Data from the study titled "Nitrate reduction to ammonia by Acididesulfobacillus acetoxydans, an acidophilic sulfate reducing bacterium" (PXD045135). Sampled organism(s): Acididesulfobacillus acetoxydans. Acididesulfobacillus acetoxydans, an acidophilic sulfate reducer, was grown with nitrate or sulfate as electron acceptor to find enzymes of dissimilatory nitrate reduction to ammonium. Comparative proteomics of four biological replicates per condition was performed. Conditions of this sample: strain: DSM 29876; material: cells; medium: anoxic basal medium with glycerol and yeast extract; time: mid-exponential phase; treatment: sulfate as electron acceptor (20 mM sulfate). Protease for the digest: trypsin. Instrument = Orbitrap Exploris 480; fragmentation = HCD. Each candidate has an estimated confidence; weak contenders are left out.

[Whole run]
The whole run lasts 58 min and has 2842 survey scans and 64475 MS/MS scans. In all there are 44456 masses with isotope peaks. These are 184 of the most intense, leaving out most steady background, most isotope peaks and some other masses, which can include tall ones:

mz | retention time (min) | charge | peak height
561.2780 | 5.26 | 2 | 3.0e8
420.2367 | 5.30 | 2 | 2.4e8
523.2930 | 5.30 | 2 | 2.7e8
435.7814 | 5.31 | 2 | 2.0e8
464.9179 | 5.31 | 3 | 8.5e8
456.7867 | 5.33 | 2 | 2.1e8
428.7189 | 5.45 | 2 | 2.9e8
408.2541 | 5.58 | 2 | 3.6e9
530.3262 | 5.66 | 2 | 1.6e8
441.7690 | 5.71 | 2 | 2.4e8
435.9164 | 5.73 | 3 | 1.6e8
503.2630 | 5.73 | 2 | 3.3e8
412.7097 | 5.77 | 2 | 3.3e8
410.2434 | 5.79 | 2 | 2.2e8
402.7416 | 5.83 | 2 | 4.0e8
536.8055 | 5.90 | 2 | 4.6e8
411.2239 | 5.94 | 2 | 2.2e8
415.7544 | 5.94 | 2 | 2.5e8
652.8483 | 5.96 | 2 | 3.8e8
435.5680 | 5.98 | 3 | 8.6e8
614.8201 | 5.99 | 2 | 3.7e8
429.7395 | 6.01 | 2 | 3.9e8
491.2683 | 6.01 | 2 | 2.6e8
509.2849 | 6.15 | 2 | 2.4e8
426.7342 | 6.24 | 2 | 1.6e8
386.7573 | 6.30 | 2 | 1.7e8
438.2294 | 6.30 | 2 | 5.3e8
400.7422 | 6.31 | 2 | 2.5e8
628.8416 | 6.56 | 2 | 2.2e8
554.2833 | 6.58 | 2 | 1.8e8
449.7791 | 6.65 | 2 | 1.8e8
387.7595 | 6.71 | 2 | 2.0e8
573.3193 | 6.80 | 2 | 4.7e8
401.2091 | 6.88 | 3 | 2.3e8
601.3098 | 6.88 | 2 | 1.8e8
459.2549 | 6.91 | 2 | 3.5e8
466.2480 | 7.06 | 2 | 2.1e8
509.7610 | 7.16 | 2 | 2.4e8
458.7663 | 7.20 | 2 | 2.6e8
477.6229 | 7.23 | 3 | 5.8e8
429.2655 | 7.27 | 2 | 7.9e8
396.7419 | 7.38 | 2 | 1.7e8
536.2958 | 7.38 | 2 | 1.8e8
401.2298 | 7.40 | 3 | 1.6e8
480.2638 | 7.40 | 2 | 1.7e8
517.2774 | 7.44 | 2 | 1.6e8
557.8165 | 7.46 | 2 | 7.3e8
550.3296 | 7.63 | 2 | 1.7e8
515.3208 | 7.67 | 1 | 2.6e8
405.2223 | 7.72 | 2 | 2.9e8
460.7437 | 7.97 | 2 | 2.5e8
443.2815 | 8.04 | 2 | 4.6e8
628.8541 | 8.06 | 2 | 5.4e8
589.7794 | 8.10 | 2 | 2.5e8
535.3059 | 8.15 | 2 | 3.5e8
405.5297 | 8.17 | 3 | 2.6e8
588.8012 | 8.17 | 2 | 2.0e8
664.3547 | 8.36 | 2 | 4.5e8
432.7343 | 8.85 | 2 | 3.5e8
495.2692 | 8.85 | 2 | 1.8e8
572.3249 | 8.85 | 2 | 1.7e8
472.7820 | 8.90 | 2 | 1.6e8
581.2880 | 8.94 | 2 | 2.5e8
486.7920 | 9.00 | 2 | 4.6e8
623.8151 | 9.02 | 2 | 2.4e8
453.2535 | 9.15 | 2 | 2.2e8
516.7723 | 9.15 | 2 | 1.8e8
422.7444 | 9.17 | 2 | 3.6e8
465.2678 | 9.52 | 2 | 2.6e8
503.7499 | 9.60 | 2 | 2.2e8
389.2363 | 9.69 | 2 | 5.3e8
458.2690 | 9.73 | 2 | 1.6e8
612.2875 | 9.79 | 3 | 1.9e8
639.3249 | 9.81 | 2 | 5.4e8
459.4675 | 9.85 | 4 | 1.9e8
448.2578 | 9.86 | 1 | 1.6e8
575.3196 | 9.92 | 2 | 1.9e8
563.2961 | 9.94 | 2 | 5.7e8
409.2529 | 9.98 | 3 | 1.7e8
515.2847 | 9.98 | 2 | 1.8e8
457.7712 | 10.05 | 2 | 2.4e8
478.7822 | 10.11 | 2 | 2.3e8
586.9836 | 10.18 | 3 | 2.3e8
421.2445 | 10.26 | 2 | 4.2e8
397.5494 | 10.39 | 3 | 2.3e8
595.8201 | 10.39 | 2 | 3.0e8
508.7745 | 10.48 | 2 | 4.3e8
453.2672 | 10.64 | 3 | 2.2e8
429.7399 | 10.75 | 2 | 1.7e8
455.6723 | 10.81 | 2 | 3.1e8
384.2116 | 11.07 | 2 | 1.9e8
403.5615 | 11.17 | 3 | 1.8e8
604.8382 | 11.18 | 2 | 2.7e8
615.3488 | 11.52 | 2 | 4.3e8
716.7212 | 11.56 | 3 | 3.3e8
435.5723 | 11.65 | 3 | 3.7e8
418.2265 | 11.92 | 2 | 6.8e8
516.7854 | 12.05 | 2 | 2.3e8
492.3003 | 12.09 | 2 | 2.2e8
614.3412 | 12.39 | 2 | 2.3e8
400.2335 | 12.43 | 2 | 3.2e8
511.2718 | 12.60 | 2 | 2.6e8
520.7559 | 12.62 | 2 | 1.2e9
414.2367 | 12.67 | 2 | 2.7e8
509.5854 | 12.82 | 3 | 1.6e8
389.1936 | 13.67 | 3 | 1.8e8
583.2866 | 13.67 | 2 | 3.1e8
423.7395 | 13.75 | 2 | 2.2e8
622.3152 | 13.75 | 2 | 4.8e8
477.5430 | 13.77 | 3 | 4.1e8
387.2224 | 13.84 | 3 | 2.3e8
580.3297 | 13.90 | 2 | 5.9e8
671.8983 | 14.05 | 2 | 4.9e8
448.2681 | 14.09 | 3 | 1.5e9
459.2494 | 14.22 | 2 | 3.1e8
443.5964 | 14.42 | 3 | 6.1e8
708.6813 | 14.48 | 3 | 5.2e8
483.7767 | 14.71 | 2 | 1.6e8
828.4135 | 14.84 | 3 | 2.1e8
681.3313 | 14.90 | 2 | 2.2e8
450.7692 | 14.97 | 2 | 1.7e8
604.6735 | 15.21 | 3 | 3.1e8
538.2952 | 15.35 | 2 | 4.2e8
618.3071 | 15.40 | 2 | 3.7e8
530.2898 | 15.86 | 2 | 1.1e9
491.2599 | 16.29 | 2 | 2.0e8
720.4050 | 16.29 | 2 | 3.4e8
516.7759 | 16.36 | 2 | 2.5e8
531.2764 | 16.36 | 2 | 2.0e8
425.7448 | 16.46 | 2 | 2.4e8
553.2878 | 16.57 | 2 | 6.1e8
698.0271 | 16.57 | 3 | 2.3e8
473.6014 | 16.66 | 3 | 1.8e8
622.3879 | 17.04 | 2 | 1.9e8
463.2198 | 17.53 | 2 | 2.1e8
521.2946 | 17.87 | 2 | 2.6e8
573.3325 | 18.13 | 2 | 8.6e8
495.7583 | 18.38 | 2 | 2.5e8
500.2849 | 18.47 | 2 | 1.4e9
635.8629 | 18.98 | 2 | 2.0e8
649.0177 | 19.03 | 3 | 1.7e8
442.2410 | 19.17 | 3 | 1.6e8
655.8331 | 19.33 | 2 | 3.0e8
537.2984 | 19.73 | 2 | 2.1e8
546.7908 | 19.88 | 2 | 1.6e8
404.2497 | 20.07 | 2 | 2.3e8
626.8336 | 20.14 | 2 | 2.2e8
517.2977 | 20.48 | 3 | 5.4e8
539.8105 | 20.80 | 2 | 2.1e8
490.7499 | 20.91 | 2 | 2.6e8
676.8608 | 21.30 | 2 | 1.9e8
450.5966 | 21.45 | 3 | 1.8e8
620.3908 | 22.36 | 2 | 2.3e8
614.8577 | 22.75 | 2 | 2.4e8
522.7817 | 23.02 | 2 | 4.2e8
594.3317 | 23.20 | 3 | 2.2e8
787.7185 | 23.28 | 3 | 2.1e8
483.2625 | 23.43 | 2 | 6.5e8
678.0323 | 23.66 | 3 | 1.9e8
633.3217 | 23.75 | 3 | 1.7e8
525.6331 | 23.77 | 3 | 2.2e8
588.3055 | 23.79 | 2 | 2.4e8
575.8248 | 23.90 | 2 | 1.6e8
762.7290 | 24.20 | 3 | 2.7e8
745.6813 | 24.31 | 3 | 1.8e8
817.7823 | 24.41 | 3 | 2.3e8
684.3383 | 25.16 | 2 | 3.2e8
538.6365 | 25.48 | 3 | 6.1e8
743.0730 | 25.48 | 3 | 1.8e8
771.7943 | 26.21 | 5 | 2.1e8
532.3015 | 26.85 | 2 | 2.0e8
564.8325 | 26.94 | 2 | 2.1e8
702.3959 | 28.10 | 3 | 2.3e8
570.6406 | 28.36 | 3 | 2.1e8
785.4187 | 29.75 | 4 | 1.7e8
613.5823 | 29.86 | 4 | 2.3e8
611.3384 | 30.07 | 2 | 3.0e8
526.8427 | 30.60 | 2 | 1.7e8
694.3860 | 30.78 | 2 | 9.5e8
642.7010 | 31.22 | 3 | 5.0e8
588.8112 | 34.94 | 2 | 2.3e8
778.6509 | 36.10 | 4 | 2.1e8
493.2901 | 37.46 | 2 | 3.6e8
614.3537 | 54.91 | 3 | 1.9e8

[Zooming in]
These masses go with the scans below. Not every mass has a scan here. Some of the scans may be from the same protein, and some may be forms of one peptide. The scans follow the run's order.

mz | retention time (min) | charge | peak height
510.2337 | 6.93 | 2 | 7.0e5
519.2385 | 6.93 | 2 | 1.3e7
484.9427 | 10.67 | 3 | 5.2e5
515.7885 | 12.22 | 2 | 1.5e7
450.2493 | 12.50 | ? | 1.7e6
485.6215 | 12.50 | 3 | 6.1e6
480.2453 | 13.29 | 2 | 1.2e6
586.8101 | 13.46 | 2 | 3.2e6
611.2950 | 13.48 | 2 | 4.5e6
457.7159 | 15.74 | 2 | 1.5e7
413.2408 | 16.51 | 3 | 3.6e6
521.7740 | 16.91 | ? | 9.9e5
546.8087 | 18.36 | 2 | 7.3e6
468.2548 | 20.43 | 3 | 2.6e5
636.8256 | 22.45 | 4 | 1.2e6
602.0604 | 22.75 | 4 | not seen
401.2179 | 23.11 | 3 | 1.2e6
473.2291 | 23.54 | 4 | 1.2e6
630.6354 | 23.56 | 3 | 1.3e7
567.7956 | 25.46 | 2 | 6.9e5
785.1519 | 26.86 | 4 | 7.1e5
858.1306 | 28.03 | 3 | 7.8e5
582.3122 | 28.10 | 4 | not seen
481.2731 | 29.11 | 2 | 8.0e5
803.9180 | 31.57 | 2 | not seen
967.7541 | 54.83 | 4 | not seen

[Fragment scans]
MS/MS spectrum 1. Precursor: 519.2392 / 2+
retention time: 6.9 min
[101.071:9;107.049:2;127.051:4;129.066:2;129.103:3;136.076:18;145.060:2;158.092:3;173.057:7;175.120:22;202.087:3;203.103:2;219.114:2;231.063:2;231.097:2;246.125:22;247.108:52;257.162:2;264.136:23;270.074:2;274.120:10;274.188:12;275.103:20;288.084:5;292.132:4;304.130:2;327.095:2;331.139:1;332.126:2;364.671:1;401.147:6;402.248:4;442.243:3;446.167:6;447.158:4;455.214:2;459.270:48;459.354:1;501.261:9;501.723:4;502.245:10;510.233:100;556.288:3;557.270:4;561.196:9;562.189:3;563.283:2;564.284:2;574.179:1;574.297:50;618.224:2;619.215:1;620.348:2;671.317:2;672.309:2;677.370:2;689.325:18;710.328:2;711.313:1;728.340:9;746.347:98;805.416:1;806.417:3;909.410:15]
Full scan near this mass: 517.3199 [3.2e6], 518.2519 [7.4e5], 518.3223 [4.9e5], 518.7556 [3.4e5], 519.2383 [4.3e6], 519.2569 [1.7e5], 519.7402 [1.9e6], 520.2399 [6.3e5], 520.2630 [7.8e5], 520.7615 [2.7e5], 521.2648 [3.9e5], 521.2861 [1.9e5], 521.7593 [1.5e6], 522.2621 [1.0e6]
Peaks accounted for: a1 101.071 | immonium Y 136.076 | int(GD-CO) 145.060 | y1-NH3 158.092 | int(GD) 173.057 | y1 175.120 | int(DD) 231.063 | y2-NH3 257.162 | a2 264.136 | b2-H2O 274.120 | y2 274.188 | b2-NH3 275.103 | int(GDD) 288.084 | b2 292.132 | b3-H2O 331.139 | b3-NH3 332.126 | y7-H2O^2 364.671 | y3 402.248 | y4-NH3 442.243 | b4-H2O 446.167 | b4-NH3 447.158 | y8^2 455.214 | y4 459.270 | precursor-H2O^2 510.233 | y5-H2O 556.288 | y5-NH3 557.270 | b5-H2O 561.196 | y5 574.297 | b6-H2O 618.224 | y6-H2O 671.317 | y6 689.325 | y7-H2O 728.340 | y7 746.347 | y8 909.410
Candidate peptides: {"QYGDDGQVR": "99%"}

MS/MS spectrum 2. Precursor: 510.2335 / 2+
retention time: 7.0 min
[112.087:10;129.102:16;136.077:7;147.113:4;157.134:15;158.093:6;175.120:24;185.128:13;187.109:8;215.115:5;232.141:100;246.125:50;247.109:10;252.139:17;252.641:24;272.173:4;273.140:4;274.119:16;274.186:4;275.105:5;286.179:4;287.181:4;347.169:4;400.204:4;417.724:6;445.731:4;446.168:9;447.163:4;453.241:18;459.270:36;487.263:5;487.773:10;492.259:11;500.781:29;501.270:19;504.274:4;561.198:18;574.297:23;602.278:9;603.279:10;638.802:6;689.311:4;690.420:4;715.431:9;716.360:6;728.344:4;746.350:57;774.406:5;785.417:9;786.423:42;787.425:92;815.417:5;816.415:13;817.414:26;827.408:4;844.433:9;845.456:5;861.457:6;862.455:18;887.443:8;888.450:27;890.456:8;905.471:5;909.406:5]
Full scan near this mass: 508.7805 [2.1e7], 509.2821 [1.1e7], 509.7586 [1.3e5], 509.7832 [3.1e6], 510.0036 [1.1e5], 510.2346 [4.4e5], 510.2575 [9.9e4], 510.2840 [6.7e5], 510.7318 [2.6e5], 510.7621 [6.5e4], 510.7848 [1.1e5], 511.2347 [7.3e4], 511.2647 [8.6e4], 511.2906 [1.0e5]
Peaks accounted for: nothing assigned
Candidate peptides: unassigned

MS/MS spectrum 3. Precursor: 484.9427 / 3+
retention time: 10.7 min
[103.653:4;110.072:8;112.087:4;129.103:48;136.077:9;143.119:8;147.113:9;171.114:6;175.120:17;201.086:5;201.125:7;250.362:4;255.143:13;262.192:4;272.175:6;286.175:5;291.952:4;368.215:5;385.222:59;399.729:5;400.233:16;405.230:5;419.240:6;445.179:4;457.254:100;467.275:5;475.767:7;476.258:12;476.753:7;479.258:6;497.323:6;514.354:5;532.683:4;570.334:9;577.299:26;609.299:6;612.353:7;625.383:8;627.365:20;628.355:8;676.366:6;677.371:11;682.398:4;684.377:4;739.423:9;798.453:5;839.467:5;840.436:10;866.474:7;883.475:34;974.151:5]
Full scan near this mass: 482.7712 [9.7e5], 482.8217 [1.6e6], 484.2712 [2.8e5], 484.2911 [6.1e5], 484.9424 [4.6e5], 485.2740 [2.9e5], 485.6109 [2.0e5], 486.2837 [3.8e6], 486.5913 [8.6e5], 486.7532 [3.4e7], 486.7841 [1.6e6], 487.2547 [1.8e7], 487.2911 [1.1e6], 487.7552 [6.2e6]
Peaks accounted for: immonium R-NH3 112.087 | int(GL-CO) 143.119 | int(GL) 171.114 | y1 175.120 | y2-NH3 255.143 | y2 272.175 | y4 400.233 | y5 457.254 | precursor-NH3^3 479.258 | b5 497.323 | y6 570.334 | b6 625.383 | y7 627.365 | y15^2 677.371 | b7 682.398 | b8 739.423 | b10 883.475
Candidate peptides: {"VRLAGQGGSGLGGAPR": "99%"}

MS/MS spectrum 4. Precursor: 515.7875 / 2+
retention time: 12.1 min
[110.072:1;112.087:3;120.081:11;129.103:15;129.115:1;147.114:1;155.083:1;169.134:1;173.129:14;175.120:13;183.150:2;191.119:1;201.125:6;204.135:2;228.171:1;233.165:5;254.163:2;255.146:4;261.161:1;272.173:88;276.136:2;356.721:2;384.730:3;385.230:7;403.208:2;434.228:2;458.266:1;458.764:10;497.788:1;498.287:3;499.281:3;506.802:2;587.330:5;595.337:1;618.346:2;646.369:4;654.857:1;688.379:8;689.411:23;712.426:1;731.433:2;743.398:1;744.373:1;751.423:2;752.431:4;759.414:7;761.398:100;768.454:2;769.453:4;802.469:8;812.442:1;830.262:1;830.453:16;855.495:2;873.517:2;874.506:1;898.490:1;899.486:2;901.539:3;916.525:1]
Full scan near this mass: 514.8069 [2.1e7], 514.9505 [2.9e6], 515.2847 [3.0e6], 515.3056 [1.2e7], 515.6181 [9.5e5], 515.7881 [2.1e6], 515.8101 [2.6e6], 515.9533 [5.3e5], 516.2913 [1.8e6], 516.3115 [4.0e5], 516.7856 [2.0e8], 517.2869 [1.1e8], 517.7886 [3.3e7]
Peaks accounted for: immonium R-NH3 112.087 | immonium R 129.115 | a2 173.129 | y1 175.120 | b2 201.125 | y4 403.208 | y6 587.330 | y7 688.379 | y8 759.414 | y9-H2O 812.442 | y9 830.453
Candidate peptides: {"SIAATAINGGR": "99%"}
Probable second peptide in the scan: KVALALTEGK (2+), giving y1 147.114 | y2 204.135 | b2 228.171 | y4 434.228 | y6 618.346 | y7 731.433 | y8 802.469 | y9 901.539

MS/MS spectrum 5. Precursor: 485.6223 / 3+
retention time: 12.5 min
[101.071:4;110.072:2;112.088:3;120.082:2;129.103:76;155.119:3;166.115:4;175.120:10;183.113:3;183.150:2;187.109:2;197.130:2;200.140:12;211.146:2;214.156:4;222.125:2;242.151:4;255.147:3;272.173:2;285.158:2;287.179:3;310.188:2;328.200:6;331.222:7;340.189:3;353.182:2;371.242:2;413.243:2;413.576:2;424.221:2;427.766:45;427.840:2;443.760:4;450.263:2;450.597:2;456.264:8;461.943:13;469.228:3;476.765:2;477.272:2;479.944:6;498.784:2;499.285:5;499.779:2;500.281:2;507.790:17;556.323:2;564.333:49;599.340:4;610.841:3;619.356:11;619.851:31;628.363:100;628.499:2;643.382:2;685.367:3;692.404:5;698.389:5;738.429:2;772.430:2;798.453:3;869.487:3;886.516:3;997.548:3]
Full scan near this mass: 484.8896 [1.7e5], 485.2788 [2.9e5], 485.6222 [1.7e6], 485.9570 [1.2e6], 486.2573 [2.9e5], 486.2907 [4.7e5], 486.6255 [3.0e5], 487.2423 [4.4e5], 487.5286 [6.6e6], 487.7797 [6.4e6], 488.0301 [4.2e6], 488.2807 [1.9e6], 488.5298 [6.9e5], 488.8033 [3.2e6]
Peaks accounted for: immonium Q 101.071 | immonium R-NH3 112.088 | y2^2 166.115 | y1 175.120 | b2-NH3 183.113 | b2 200.140 | int(QI-CO) 214.156 | y3-NH3^2 222.125 | int(QI) 242.151 | y4^2 287.179 | b3-H2O 310.188 | b3 328.200 | y2 331.222 | y7^2 443.760 | y11^3 461.943 | precursor-NH3^3 479.944 | y8-H2O^2 498.784 | y8^2 507.790 | y4-NH3 556.323 | y9^2 564.333 | y10-H2O^2 619.356 | y10-NH3^2 619.851 | y10^2 628.363 | y5-NH3 685.367 | y11^2 692.404 | y6-NH3 798.453 | y7-NH3 869.487 | y7 886.516 | y8-NH3 997.548
Candidate peptides: {"AKQIQALELERR": "99%"}

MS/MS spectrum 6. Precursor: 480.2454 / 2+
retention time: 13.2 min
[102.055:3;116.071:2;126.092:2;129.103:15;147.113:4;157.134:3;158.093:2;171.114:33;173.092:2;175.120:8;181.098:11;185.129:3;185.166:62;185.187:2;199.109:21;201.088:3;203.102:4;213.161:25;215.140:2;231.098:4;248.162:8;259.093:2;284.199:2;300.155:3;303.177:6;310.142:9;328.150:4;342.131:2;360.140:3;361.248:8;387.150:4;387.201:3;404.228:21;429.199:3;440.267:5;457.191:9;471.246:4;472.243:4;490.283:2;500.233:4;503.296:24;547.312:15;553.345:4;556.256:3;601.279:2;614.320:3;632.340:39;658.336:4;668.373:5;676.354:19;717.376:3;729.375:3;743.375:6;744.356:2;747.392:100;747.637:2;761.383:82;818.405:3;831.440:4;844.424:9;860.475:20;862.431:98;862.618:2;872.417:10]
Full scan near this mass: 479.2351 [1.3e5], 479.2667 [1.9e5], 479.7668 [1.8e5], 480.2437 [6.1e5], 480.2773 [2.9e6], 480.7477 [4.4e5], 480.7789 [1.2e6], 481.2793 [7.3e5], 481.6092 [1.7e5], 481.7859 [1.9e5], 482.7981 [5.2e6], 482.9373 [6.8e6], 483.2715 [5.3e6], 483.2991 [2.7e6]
Peaks accounted for: immonium E 102.055 | y1-NH3 158.093 | a2 171.114 | y1 175.120 | b2-H2O 181.098 | b2 199.109 | int(TE-CO) 203.102 | int(TE) 231.098 | int(EE) 259.093 | a3 300.155 | y3 303.177 | b3-H2O 310.142 | b3 328.150 | int(TEE-H2O) 342.131 | int(TEE) 360.140 | y4-NH3 387.201 | y4 404.228 | a4 429.199 | b4 457.191 | y5 503.296 | y6 632.340 | y7-H2O 743.375 | y7-NH3 744.356 | y7 761.383 | y8-H2O 844.424 | y8 862.431
Candidate peptides: {"PTEEVTGAR": "99%"}

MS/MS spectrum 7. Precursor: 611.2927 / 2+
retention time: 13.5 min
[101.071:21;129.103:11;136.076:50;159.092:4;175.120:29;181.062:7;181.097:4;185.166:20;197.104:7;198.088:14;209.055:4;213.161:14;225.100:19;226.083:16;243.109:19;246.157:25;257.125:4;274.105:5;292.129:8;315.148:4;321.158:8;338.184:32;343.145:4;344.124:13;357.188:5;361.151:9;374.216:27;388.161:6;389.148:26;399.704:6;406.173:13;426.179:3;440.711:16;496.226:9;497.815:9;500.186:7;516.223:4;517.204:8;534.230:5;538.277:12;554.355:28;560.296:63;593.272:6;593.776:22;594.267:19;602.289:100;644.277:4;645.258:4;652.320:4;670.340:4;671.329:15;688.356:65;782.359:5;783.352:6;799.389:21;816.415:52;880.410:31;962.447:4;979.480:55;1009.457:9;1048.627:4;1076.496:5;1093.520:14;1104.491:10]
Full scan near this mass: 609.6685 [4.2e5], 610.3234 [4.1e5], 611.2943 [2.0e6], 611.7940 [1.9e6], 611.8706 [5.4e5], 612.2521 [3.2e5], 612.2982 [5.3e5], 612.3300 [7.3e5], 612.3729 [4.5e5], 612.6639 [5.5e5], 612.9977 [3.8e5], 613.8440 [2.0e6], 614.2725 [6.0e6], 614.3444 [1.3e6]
Peaks accounted for: a1 101.071 | immonium Y 136.076 | immonium W 159.092 | y1 175.120 | b2-H2O 225.100 | b2-NH3 226.083 | b2 243.109 | y2 246.157 | int(QQ) 257.125 | int(YQ) 292.129 | int(QW) 315.148 | y3-NH3 357.188 | y3 374.216 | b3-H2O 388.161 | b3-NH3 389.148 | b3 406.173 | b4-H2O 516.223 | b4-NH3 517.204 | b4 534.230 | y4 560.296 | precursor-H2O^2 602.289 | b5-H2O 644.277 | y5-NH3 671.329 | y5 688.356 | y6-NH3 799.389 | y6 816.415 | y7-NH3 962.447 | y7 979.480 | y8-NH3 1076.496 | y8 1093.520
Candidate peptides: {"QNYQQWQAR": "99%"}

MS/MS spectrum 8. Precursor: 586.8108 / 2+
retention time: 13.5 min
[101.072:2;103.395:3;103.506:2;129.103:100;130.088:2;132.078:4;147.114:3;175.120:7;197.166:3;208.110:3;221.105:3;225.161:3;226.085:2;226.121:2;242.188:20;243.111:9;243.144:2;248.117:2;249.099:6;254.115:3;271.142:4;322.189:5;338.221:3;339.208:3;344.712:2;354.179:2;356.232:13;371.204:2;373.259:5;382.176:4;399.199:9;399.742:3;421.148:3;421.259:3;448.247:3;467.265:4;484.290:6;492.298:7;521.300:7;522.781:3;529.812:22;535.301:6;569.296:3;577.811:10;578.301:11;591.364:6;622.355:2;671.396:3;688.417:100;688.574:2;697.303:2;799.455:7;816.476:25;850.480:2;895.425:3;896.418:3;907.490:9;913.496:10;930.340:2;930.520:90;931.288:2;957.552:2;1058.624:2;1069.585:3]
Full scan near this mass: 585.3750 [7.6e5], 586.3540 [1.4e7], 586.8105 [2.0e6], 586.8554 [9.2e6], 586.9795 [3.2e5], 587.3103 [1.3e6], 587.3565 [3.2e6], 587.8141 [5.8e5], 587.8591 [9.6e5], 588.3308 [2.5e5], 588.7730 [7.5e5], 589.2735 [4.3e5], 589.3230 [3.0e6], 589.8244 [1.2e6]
Peaks accounted for: a1 101.072 | y1-H2O 129.103 | y1-NH3 130.088 | y1 147.114 | b2-H2O 248.117 | b2-NH3 249.099 | b4-NH3 421.148 | y9^2 522.781 | precursor-H2O^2 577.811 | precursor-NH3^2 578.301 | y5 622.355 | b6-NH3 697.303 | y7 850.480 | b8-H2O 895.425 | y8 907.490
Candidate peptides: {"QHGDLYAQLK": "90%"}
Probable second peptide in the scan: LKNQPVAVFR (2+), giving y1 175.120 | b2 242.188 | y2 322.189 | b3 356.232 | y3 421.259 | b4 484.290 | y4 492.298 | y5 591.364 | y6 688.417 | y7 816.476 | y8 930.520 | y9 1058.624

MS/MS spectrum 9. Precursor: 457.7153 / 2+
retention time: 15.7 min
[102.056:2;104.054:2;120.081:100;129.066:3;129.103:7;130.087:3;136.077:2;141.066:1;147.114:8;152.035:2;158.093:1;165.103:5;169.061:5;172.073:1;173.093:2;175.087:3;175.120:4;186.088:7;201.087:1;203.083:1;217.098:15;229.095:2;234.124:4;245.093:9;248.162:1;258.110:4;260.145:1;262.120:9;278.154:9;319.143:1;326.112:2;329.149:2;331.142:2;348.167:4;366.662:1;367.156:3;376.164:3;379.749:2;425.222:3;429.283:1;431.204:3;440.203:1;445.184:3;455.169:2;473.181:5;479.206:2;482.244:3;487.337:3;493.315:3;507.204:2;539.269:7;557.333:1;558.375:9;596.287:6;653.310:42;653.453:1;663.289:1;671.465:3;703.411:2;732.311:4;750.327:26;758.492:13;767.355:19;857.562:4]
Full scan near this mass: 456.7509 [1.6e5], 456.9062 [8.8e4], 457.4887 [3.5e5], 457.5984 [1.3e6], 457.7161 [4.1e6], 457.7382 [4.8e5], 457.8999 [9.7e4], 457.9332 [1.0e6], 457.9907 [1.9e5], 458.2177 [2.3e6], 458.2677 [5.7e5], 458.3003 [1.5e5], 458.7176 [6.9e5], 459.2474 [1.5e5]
Peaks accounted for: immonium M 104.054 | immonium F 120.081 | y1-H2O 129.103 | y1-NH3 130.087 | y1 147.114 | int(NG) 172.073 | int(NGG) 229.095 | a2 234.124 | b2-NH3 245.093 | y2-H2O 260.145 | b2 262.120 | y2 278.154 | b3 319.143 | a4 348.167 | b4 376.164 | y3 425.222 | b6-NH3 473.181 | y4 482.244 | y5 539.269 | y6 596.287 | y7 653.310 | y8-NH3 750.327 | y8 767.355
Candidate peptides: {"FNGGGGFMK": "99%"}
Probable second peptide in the scan: GQAEGAVSIAAIKR (3+), giving y1 175.120 | b2 186.088 | y4 487.337 | y5 558.375 | y7 758.492 | y8 857.562

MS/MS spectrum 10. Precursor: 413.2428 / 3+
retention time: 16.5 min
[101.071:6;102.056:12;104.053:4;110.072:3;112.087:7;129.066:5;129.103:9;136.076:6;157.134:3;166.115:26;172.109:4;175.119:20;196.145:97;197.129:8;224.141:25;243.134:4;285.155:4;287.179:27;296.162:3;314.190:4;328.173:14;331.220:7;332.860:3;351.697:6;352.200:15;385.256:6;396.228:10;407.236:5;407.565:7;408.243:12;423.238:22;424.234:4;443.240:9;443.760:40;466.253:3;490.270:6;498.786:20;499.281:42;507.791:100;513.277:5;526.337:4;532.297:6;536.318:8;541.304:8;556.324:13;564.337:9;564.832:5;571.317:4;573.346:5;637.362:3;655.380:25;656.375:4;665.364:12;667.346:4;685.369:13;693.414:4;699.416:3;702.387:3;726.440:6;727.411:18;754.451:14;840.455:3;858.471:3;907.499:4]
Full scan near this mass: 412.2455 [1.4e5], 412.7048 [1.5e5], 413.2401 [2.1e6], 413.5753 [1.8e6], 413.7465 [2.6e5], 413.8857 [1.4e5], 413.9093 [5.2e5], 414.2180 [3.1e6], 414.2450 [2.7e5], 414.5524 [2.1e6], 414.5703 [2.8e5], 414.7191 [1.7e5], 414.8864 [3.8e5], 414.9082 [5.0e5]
Peaks accounted for: nothing assigned
Candidate peptides: unidentified

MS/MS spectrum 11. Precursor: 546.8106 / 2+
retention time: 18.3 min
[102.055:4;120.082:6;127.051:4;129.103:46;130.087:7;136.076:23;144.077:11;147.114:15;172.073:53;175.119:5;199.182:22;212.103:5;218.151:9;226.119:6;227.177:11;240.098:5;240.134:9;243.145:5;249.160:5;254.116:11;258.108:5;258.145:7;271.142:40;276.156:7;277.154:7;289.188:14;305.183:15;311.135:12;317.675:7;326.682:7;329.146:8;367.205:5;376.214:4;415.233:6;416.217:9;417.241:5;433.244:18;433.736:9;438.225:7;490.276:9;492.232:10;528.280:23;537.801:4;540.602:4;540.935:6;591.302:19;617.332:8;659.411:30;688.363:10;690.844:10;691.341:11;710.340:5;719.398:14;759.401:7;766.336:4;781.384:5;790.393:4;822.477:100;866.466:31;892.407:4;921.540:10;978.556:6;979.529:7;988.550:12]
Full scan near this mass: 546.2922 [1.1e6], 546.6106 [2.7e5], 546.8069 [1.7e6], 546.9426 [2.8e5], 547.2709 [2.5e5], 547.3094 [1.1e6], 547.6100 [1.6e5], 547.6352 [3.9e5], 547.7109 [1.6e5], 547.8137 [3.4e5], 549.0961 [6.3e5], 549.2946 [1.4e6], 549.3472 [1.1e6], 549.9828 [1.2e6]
Peaks accounted for: y1-H2O 129.103 | y1-NH3 130.087 | immonium Y 136.076 | a2 144.077 | y1 147.114 | b2 172.073 | a3 243.145 | int(YL-CO) 249.160 | b3-NH3 254.116 | b3 271.142 | int(YL) 277.154 | y3 305.183 | y4-H2O 415.233 | y4-NH3 416.217 | y4 433.244 | precursor-H2O^2 537.801 | y6 659.411 | y7 822.477 | y8 921.540 | y9 978.556
Candidate peptides: {"NGVYLIQGTK": "99%"}
Probable second peptide in the scan: LLFKVSEEK (2+), giving b2 227.177 | y2 276.156 | y4 492.232 | y5 591.302 | y6 719.398 | y7 866.466

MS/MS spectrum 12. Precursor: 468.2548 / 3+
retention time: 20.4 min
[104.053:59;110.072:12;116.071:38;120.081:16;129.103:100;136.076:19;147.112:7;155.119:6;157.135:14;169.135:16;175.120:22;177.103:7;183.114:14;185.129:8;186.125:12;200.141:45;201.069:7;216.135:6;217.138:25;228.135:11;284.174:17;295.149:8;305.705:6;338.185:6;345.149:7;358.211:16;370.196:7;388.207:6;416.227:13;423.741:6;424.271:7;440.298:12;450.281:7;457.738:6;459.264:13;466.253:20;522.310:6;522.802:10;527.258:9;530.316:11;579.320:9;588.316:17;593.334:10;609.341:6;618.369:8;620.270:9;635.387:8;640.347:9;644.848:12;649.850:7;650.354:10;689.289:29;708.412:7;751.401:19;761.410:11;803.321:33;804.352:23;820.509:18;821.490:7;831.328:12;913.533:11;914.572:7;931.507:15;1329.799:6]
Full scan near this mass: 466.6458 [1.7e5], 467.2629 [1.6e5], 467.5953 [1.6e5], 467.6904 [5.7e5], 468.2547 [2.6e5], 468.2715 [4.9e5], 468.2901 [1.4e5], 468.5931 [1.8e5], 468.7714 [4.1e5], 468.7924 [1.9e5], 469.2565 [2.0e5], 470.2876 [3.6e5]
Peaks accounted for: immonium M 104.053 | immonium H 110.072 | y1-H2O 129.103 | immonium Y 136.076 | y1 147.112 | a2 200.141 | b2 228.135 | y2 284.174 | y7-NH3^2 457.738 | y7^2 466.253 | y8^2 522.802 | y4 527.258 | y9-H2O^2 579.320 | y9^2 588.316 | y5 640.347 | y10^2 644.848 | y7 931.507
Candidate peptides: {"NLMIKYIQDHK": "90%"}

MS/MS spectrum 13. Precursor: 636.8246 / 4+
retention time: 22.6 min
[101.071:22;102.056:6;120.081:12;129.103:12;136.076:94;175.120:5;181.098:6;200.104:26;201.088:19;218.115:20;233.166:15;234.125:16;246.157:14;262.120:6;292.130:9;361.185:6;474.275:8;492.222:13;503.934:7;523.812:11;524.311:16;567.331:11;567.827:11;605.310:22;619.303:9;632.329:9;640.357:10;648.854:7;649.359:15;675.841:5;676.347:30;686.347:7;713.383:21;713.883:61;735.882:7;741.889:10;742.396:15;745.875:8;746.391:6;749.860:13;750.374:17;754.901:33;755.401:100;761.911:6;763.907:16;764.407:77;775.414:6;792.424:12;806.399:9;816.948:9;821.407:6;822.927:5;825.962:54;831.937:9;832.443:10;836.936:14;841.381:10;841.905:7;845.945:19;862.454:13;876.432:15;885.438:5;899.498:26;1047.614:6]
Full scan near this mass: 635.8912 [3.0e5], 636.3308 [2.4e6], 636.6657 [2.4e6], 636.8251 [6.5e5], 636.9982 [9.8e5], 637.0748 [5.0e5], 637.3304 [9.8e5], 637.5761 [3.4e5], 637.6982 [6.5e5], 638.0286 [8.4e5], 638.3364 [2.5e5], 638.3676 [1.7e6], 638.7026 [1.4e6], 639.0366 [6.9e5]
Peaks accounted for: immonium Q 101.071 | immonium E 102.056 | immonium F 120.081 | y1 175.120 | y3^2 181.098 | a2 234.125 | y2 246.157 | b2 262.120 | y3 361.185 | y4 492.222 | y5 605.310 | precursor-H2O^4 632.329 | y6 676.347 | b14^2 749.860 | y7 775.414 | b15^2 806.399 | b16^2 841.905 | y8 862.454 | b17-H2O^2 876.432 | b17^2 885.438
Candidate peptides: {"NFPNREGSKPGEGQIASVALMDAR": "90%"}

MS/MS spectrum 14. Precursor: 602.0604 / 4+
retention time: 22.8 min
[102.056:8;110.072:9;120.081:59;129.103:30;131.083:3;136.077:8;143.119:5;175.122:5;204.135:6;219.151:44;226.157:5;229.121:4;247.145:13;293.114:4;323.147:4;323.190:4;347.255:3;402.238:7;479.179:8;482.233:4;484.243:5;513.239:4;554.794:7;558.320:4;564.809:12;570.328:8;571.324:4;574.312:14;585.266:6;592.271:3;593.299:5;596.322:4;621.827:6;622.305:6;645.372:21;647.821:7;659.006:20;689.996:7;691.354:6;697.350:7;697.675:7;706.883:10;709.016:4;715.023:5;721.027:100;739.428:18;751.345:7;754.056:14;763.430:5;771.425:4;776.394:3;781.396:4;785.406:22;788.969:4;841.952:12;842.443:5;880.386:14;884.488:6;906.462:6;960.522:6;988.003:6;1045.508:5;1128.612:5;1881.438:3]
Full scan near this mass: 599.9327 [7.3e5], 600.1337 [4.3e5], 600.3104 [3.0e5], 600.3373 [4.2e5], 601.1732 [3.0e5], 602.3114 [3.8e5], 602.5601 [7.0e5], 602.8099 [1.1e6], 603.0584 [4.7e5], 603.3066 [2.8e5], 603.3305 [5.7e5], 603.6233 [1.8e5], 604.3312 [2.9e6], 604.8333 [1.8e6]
Peaks accounted for: immonium E 102.056 | immonium H 110.072 | y1-H2O 129.103 | b3 323.147 | y6^2 323.190 | y11^2 564.809 | y12^2 621.827 | b6 622.305 | y6 645.372 | y14^2 706.883 | b7 751.345 | y15^2 763.430 | b8 880.386 | y9 960.522 | y11 1128.612
Candidate peptides: {"GHQVEAEELGLNPASLDPSSARK": "90%"}

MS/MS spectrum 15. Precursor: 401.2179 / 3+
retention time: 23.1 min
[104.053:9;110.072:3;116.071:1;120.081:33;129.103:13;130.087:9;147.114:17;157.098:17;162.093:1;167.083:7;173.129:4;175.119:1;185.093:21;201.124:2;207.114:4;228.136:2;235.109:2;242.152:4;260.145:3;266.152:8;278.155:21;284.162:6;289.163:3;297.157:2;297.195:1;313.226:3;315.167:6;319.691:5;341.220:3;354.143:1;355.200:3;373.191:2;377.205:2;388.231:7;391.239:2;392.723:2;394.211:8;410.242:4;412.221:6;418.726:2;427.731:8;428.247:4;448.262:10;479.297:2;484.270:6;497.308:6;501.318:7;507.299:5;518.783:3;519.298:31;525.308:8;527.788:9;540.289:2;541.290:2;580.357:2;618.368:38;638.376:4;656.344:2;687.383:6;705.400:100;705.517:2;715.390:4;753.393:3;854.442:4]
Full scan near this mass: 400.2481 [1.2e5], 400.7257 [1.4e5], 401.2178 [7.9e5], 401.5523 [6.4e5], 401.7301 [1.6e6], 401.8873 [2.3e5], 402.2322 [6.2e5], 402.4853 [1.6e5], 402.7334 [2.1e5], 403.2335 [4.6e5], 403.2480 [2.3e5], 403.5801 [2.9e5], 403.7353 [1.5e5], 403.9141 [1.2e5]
Peaks accounted for: immonium H 110.072 | immonium F 120.081 | y1 175.119 | a2 207.114 | b2 235.109 | y3 289.163 | y6^2 319.691 | int(TDH) 354.143 | y7^2 377.205 | y4 388.231 | y8-H2O^2 418.726 | y8^2 427.731 | y9^2 484.270 | y5 501.318 | y10-H2O^2 518.783 | y10^2 527.788 | y6 638.376 | y8 854.442
Candidate peptides: {"FSLTDHLVGGR": "99%"}

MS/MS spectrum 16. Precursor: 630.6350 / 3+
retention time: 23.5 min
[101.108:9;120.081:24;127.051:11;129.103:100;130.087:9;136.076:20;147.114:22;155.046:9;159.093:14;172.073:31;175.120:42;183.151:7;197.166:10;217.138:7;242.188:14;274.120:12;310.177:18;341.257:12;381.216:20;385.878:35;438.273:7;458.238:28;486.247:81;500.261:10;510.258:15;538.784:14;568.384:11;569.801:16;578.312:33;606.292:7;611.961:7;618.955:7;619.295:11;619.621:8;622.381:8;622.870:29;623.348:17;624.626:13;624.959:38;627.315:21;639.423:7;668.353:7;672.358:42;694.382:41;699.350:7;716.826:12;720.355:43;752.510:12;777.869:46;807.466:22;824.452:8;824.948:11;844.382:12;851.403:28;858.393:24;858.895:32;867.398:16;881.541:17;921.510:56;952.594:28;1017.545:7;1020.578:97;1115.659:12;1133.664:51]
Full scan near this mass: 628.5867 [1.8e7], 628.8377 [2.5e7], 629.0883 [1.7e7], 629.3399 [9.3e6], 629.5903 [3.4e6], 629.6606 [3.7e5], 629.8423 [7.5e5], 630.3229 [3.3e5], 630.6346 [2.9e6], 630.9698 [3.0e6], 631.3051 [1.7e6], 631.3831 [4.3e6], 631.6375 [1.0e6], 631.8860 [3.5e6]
Peaks accounted for: immonium F 120.081 | b2-NH3 155.046 | immonium W 159.093 | b2 172.073 | y1 175.120 | y4 458.238 | y8^2 500.261 | y9-NH3^2 569.801 | y9^2 578.312 | precursor-H2O^3 624.626 | precursor-NH3^3 624.959 | y10-NH3^2 627.315 | y6-NH3 668.353 | b11^2 716.826 | y11-NH3^2 720.355 | y12-NH3^2 777.869 | y13-NH3^2 851.403 | b14^2 858.393 | b14^2 isotope 858.895
Candidate peptides: {"GNFDWDRWQARPGER": "90%"}
Probable second peptide in the scan: KLVNIAIEAYK (2+), giving y1 147.114 | b2 242.188 | y2 310.177 | b3 341.257 | y3 381.216 | y4 510.258 | b5 568.384 | y5 623.348 | b6 639.423 | y6 694.382 | b7 752.510 | y7 807.466 | y8 921.510 | b9 952.594 | y9 1020.578 | b10 1115.659 | y10 1133.664

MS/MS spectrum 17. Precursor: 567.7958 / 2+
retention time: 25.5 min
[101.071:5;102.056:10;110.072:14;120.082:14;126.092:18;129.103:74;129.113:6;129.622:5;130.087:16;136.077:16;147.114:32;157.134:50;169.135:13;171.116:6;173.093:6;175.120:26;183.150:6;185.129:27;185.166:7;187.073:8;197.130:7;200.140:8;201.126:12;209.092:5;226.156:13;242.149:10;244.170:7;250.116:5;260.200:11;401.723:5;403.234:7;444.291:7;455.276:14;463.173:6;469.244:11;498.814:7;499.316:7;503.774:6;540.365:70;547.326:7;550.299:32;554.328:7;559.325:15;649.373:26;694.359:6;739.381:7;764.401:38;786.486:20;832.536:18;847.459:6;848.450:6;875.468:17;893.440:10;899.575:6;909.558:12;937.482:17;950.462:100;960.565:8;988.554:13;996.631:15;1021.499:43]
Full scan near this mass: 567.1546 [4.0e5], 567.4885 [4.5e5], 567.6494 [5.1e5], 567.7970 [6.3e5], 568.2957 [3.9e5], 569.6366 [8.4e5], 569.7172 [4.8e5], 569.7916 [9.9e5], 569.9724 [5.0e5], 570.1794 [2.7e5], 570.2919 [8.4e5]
Peaks accounted for: immonium E 102.056 | immonium F 120.082 | immonium R 129.113 | a2 157.134 | y1 175.120 | b2 185.129 | b3 242.149 | y3 403.234 | y4 550.299 | y5 649.373 | y6 764.401 | y7 893.440 | y8 950.462 | y9 1021.499
Candidate peptides: {"LAGEDVFLDR": "99%"}

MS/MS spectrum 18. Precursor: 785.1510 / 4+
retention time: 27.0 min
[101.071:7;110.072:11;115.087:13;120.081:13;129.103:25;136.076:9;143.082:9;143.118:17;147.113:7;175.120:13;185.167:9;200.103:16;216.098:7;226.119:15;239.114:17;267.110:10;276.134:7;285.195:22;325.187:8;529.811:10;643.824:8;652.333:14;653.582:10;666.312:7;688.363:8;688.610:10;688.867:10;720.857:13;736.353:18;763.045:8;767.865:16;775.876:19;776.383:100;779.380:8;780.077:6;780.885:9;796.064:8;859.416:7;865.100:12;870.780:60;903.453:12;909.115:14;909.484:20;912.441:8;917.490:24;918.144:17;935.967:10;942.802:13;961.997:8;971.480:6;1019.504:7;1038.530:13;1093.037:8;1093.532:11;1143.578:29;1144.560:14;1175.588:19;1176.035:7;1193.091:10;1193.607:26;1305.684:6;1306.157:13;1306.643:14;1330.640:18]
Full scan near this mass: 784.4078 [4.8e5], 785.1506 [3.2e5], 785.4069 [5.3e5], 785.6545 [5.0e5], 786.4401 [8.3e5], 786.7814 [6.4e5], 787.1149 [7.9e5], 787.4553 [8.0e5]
Peaks accounted for: immonium Q 101.071 | a2 115.087 | immonium F 120.081 | y1-H2O 129.103 | immonium Y 136.076 | b2 143.082 | y1 147.113 | b3 200.103 | int(PQV) 325.187 | y9^2 529.811 | b8-NH3 736.353 | precursor-NH3^4 780.885 | y23^3 870.780 | y16-H2O^2 909.484 | y17^2 961.997 | y18^2 1019.504 | y19^2 1093.037 | y19^2 isotope 1093.532 | y20^2 1143.578 | y21^2 1193.091
Candidate peptides: {"AAGITNPQVTFDSAKQYGDDGQVRNLMIK": "90%"}

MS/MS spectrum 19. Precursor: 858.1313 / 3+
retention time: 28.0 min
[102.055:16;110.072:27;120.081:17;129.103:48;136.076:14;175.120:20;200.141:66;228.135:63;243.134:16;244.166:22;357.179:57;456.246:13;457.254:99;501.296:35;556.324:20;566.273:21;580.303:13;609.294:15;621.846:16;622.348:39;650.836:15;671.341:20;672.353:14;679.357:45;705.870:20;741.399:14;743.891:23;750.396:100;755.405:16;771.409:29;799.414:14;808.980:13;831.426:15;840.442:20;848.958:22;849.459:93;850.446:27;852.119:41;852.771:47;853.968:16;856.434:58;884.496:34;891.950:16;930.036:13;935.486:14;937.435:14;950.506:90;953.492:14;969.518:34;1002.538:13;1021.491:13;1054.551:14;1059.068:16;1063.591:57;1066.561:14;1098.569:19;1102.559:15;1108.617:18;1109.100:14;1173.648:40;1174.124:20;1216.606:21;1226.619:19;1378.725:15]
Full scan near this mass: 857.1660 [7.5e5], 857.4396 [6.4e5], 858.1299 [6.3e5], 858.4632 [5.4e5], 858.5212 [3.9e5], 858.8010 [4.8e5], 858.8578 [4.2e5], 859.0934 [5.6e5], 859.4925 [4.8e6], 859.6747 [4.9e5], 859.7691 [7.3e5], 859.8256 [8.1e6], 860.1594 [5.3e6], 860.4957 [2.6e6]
Peaks accounted for: immonium E 102.055 | immonium Y 136.076 | y1 175.120 | a2 200.141 | b2 228.135 | int(LE) 243.134 | b3 357.179 | b4 456.246 | y4 566.273 | b6-H2O 609.294 | y5 679.357 | b13^2 705.870 | y6 750.396 | b7 755.405 | y7 849.459 | precursor-H2O^3 852.119 | b16-NH3^2 853.968 | y8 950.506 | y19^2 1059.068 | y9 1063.591 | y20^2 1108.617 | b21-H2O^2 1109.100 | y12 1378.725
Candidate peptides: {"NLEVNGKPVKDTDVLTVAINNYR": "99%"}
Probable second peptide in the scan: SASRVNGVISMGGMGAELGQDVPQGR (3+), giving y4 457.254 | y5 556.324 | y7 799.414 | y8 856.434 | b9 884.496 | y9 969.518 | y12 1226.619

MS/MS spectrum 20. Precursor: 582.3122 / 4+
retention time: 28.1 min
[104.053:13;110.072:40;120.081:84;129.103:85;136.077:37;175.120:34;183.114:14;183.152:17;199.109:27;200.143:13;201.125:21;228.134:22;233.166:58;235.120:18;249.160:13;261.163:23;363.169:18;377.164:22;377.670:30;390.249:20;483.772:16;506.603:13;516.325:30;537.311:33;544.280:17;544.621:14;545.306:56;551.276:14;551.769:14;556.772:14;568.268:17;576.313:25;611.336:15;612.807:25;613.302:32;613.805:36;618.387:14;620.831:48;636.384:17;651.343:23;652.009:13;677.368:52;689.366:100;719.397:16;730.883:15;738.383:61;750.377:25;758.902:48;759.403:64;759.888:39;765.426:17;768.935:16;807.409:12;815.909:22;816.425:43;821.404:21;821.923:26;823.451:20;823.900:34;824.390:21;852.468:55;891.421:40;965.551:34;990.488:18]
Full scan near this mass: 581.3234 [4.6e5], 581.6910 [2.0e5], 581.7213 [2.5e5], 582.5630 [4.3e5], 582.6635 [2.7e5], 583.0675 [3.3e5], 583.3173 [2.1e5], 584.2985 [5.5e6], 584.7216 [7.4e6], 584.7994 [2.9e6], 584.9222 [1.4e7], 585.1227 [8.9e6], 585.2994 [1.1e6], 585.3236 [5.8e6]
Peaks accounted for: immonium F 120.081 | y1 175.120 | a2 233.166 | b2 261.163 | y3 390.249 | y4 537.311 | y5 636.384 | y17^3 651.343 | b6 689.366 | y19^3 738.383 | y6 765.426 | y7 852.468 | b8 891.421 | y8 965.551
Candidate peptides: {"LFNSARSDKNDILSEVFKSR": "99%"}

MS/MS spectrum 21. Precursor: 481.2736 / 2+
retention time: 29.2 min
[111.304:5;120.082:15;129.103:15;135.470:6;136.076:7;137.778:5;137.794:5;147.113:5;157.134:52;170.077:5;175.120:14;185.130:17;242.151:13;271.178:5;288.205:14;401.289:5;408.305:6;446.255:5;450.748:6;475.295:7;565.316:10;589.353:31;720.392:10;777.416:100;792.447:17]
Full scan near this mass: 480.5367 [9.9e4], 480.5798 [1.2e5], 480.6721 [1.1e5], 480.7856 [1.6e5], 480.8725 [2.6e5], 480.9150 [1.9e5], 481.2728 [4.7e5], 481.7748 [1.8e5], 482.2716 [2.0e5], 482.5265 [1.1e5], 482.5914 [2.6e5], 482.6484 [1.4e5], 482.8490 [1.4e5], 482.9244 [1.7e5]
Peaks accounted for: a2 157.134 | y1 175.120 | b2 185.130 | b3 242.151 | y2-NH3 271.178 | y2 288.205 | y3 401.289 | y5 589.353 | y6 720.392 | y7 777.416
Candidate peptides: {"ALGMGMLIR": "99%"}

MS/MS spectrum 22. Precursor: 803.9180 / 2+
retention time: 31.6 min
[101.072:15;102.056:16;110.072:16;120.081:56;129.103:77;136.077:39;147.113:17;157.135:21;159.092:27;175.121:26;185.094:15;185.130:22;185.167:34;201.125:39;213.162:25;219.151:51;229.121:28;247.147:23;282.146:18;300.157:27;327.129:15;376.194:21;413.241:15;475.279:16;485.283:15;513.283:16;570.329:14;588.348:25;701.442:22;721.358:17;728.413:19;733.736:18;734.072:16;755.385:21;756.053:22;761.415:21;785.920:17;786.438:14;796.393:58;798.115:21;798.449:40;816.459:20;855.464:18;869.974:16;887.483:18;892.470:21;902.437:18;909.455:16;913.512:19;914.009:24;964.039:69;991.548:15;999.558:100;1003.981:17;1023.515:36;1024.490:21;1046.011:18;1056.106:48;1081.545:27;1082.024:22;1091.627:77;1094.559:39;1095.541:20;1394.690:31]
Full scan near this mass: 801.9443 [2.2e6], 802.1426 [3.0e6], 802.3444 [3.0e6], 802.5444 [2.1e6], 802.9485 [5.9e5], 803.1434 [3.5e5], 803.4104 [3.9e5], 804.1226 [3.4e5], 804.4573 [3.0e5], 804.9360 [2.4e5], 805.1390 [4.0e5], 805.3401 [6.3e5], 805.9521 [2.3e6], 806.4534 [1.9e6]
Peaks accounted for: immonium E 102.056 | y1-H2O 129.103 | immonium Y 136.077 | y1 147.113 | immonium W 159.092 | a2 185.167 | b2 213.162 | b5 513.283 | y7 796.393 | y8 909.455 | y9 1023.515 | y10 1094.559 | y13 1394.690
Candidate peptides: {"VLGGWANIANEYATK": "90%"}
Probable second peptide in the scan: EVALATSKRPELVEADIIVSGGR (3+), giving y1 175.121 | b2 229.121 | b3 300.157 | y4 376.194 | b4 413.241 | y6 588.348 | y8 816.459

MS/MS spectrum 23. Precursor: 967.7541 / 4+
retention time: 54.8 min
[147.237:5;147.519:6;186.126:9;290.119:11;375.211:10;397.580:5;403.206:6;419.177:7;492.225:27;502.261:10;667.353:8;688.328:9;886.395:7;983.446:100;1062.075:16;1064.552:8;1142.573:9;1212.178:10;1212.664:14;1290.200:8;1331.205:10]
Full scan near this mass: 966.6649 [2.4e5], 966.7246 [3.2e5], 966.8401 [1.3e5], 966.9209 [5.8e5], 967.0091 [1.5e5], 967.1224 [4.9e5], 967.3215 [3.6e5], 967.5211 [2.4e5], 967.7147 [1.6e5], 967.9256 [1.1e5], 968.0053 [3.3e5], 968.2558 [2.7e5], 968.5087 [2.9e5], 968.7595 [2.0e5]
Peaks accounted for: b3 290.119 | a4 375.211 | b4 403.206 | int(TTTD) 419.177 | y9^2 492.225 | y8 886.395 | y9 983.446
Candidate peptides: {"MSALPENLLLQVAAVLHDPVTTTDELIPSGETSSYR": "60%"}

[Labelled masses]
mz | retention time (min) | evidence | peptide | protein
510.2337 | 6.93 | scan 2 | unknown | -
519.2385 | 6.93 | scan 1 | QYGDDGQVR | Bacterial capsule synthesis protein PGA_cap YfkN (A0A8S0WNU7)
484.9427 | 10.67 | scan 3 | VRLAGQGGSGLGGAPR | Curved DNA-binding protein (A0A8S0WZ70)
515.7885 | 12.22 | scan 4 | SIAATAINGGR | 3-isopropylmalate dehydratase (A0A8S0XX40)
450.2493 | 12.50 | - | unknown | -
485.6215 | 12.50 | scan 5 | AKQIQALELERR | 3-isopropylmalate dehydratase (A0A8S0XX40)
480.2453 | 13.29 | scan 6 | PTEEVTGAR | 3-isopropylmalate dehydratase (A0A8S0XX40)
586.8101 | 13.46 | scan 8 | QHGDLYAQLK | Curved DNA-binding protein (A0A8S0WZ70)
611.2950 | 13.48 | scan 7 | QNYQQWQAR | Curved DNA-binding protein (A0A8S0WZ70)
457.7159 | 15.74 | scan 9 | FNGGGGFMK | Bacterial capsule synthesis protein PGA_cap YfkN (A0A8S0WNU7)
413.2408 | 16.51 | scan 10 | unknown | -
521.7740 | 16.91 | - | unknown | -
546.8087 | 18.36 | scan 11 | NGVYLIQGTK | 3-isopropylmalate dehydratase (A0A8S0XX40)
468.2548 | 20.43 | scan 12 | NLMIKYIQDHK | Bacterial capsule synthesis protein PGA_cap YfkN (A0A8S0WNU7)
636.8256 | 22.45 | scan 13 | NFPNREGSKPGEGQIASVALMDAR | 3-isopropylmalate dehydratase (A0A8S0XX40)
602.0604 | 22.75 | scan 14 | GHQVEAEELGLNPASLDPSSARK | 3-isopropylmalate dehydratase (A0A8S0XX40)
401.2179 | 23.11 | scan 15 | FSLTDHLVGGR | 3-isopropylmalate dehydratase (A0A8S0XX40)
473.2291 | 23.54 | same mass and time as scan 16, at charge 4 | GNFDWDRWQARPGER | Curved DNA-binding protein (A0A8S0WZ70)
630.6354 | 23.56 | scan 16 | GNFDWDRWQARPGER | Curved DNA-binding protein (A0A8S0WZ70)
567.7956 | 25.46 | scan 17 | LAGEDVFLDR | Stage III sporulation protein AA (A0A8S0X621)
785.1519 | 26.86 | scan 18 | AAGITNPQVTFDSAKQYGDDGQVRNLMIK | Bacterial capsule synthesis protein PGA_cap YfkN (A0A8S0WNU7)
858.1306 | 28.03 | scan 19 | NLEVNGKPVKDTDVLTVAINNYR | Bacterial capsule synthesis protein PGA_cap YfkN (A0A8S0WNU7)
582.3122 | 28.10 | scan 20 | LFNSARSDKNDILSEVFKSR | Anaerobic nitric oxide reductase flavorubredoxin (A0A8S0WYQ5)
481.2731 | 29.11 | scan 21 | ALGMGMLIR | Stage III sporulation protein AA (A0A8S0X621)
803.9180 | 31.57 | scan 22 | VLGGWANIANEYATK | 3-isopropylmalate dehydratase (A0A8S0XX40)
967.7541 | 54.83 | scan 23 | MSALPENLLLQVAAVLHDPVTTTDELIPSGETSSYR (uncertain) | 3-isopropylmalate dehydratase (A0A8S0XX40), if the peptide is right

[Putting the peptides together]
- Scans 1, 9, 12, 18 and 19: 5 peptides of Bacterial capsule synthesis protein PGA_cap YfkN (DEACI_0585, A0A8S0WNU7). These scans cover residues 990-1056 of its 1217 residues.
- Scans 3, 7, 8 and 16: 4 peptides of Curved DNA-binding protein (DEACI_2490, A0A8S0WZ70). These scans cover residues 71-79, 83-97, 204-219 and 296-305 of its 327 residues.
- Scans 4, 5, 6, 11, 13, 14, 15 and 22: 8 peptides of 3-isopropylmalate dehydratase (DEACI_0558, A0A8S0XX40). These scans cover residues 10-19, 40-62, 376-386, 481-515, 626-637, 650-658 and 810-824 of its 910 residues. Scan 23 may belong here too.
- Scans 17 and 21: 2 peptides of Stage III sporulation protein AA (DEACI_2492, A0A8S0X621). These scans cover residues 69-78 and 248-256 of its 352 residues.